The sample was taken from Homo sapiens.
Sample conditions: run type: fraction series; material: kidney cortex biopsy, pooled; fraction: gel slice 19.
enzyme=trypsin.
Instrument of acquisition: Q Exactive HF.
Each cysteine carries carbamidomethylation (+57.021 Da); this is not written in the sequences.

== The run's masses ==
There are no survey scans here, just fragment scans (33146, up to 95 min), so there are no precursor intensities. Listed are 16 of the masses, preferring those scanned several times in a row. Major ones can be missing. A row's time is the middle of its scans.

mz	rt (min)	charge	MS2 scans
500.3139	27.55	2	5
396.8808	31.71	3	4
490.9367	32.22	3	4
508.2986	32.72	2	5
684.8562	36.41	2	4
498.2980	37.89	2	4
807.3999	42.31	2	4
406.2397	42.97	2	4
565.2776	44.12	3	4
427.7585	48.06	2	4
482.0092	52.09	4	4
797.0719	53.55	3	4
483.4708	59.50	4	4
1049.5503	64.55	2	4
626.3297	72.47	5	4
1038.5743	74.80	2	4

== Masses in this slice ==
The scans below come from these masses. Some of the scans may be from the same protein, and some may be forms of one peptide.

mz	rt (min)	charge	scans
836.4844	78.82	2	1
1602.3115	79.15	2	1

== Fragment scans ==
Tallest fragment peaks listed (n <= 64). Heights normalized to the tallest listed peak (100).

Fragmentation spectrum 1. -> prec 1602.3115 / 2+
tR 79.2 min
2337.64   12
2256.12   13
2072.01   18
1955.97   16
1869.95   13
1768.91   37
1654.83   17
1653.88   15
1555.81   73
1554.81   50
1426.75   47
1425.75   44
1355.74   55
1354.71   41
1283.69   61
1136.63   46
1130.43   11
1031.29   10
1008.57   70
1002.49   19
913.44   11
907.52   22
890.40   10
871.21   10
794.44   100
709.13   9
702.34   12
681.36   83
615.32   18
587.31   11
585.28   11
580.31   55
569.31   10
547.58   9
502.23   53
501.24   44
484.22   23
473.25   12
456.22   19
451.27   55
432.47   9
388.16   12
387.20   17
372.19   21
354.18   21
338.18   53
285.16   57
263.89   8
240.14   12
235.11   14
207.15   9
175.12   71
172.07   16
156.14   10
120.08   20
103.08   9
Possible identities:
1. NGLSFIETSALDSTNVEAAFQTILTEIYR: 0.99
From: Ras-related protein Rab-11A (RAB11A, P62491)
Interpreted peaks:
794.44  y6
681.36  y5
1555.81  y13 isotope
175.12  y1
1008.57  y8
1283.69  y10
285.16  b3
580.31  y4
451.27  y3
338.18  y2
502.23  b5-NH3
1554.81  y13
1426.75  y12 isotope
1136.63  y9
1425.75  y12
501.24  b5-H2O
1354.71  y11
907.52  y7
372.19  b4
354.18  b4-H2O
120.08  imm F
1002.49  b10-H2O
615.32  b6-NH3
1955.97  y17
172.07  b2
1653.88  y14
235.11  internal SF

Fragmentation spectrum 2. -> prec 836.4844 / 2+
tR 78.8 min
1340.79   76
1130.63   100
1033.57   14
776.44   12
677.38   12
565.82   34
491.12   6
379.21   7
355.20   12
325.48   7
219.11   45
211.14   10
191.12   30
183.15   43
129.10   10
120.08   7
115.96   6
Possible identities:
1. AFIPLPSAVVQAVFGR: 0.90
From: Epimerase family protein SDR39U1 (SDR39U1, Q9NRG7)
Interpreted peaks:
1130.63  y11
1340.79  y13
219.11  b2
183.15  internal IP-CO
565.82  y11 2+
191.12  a2
1033.57  y10
355.20  internal PSAV
677.38  y6
776.44  y7
211.14  internal IP
120.08  imm F
379.21  y3

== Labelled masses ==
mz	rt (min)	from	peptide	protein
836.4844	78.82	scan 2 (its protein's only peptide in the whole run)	AFIPLPSAVVQAVFGR	SDR39U1 (rests on one peptide)
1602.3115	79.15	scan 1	NGLSFIETSALDSTNVEAAFQTILTEIYR	RAB11A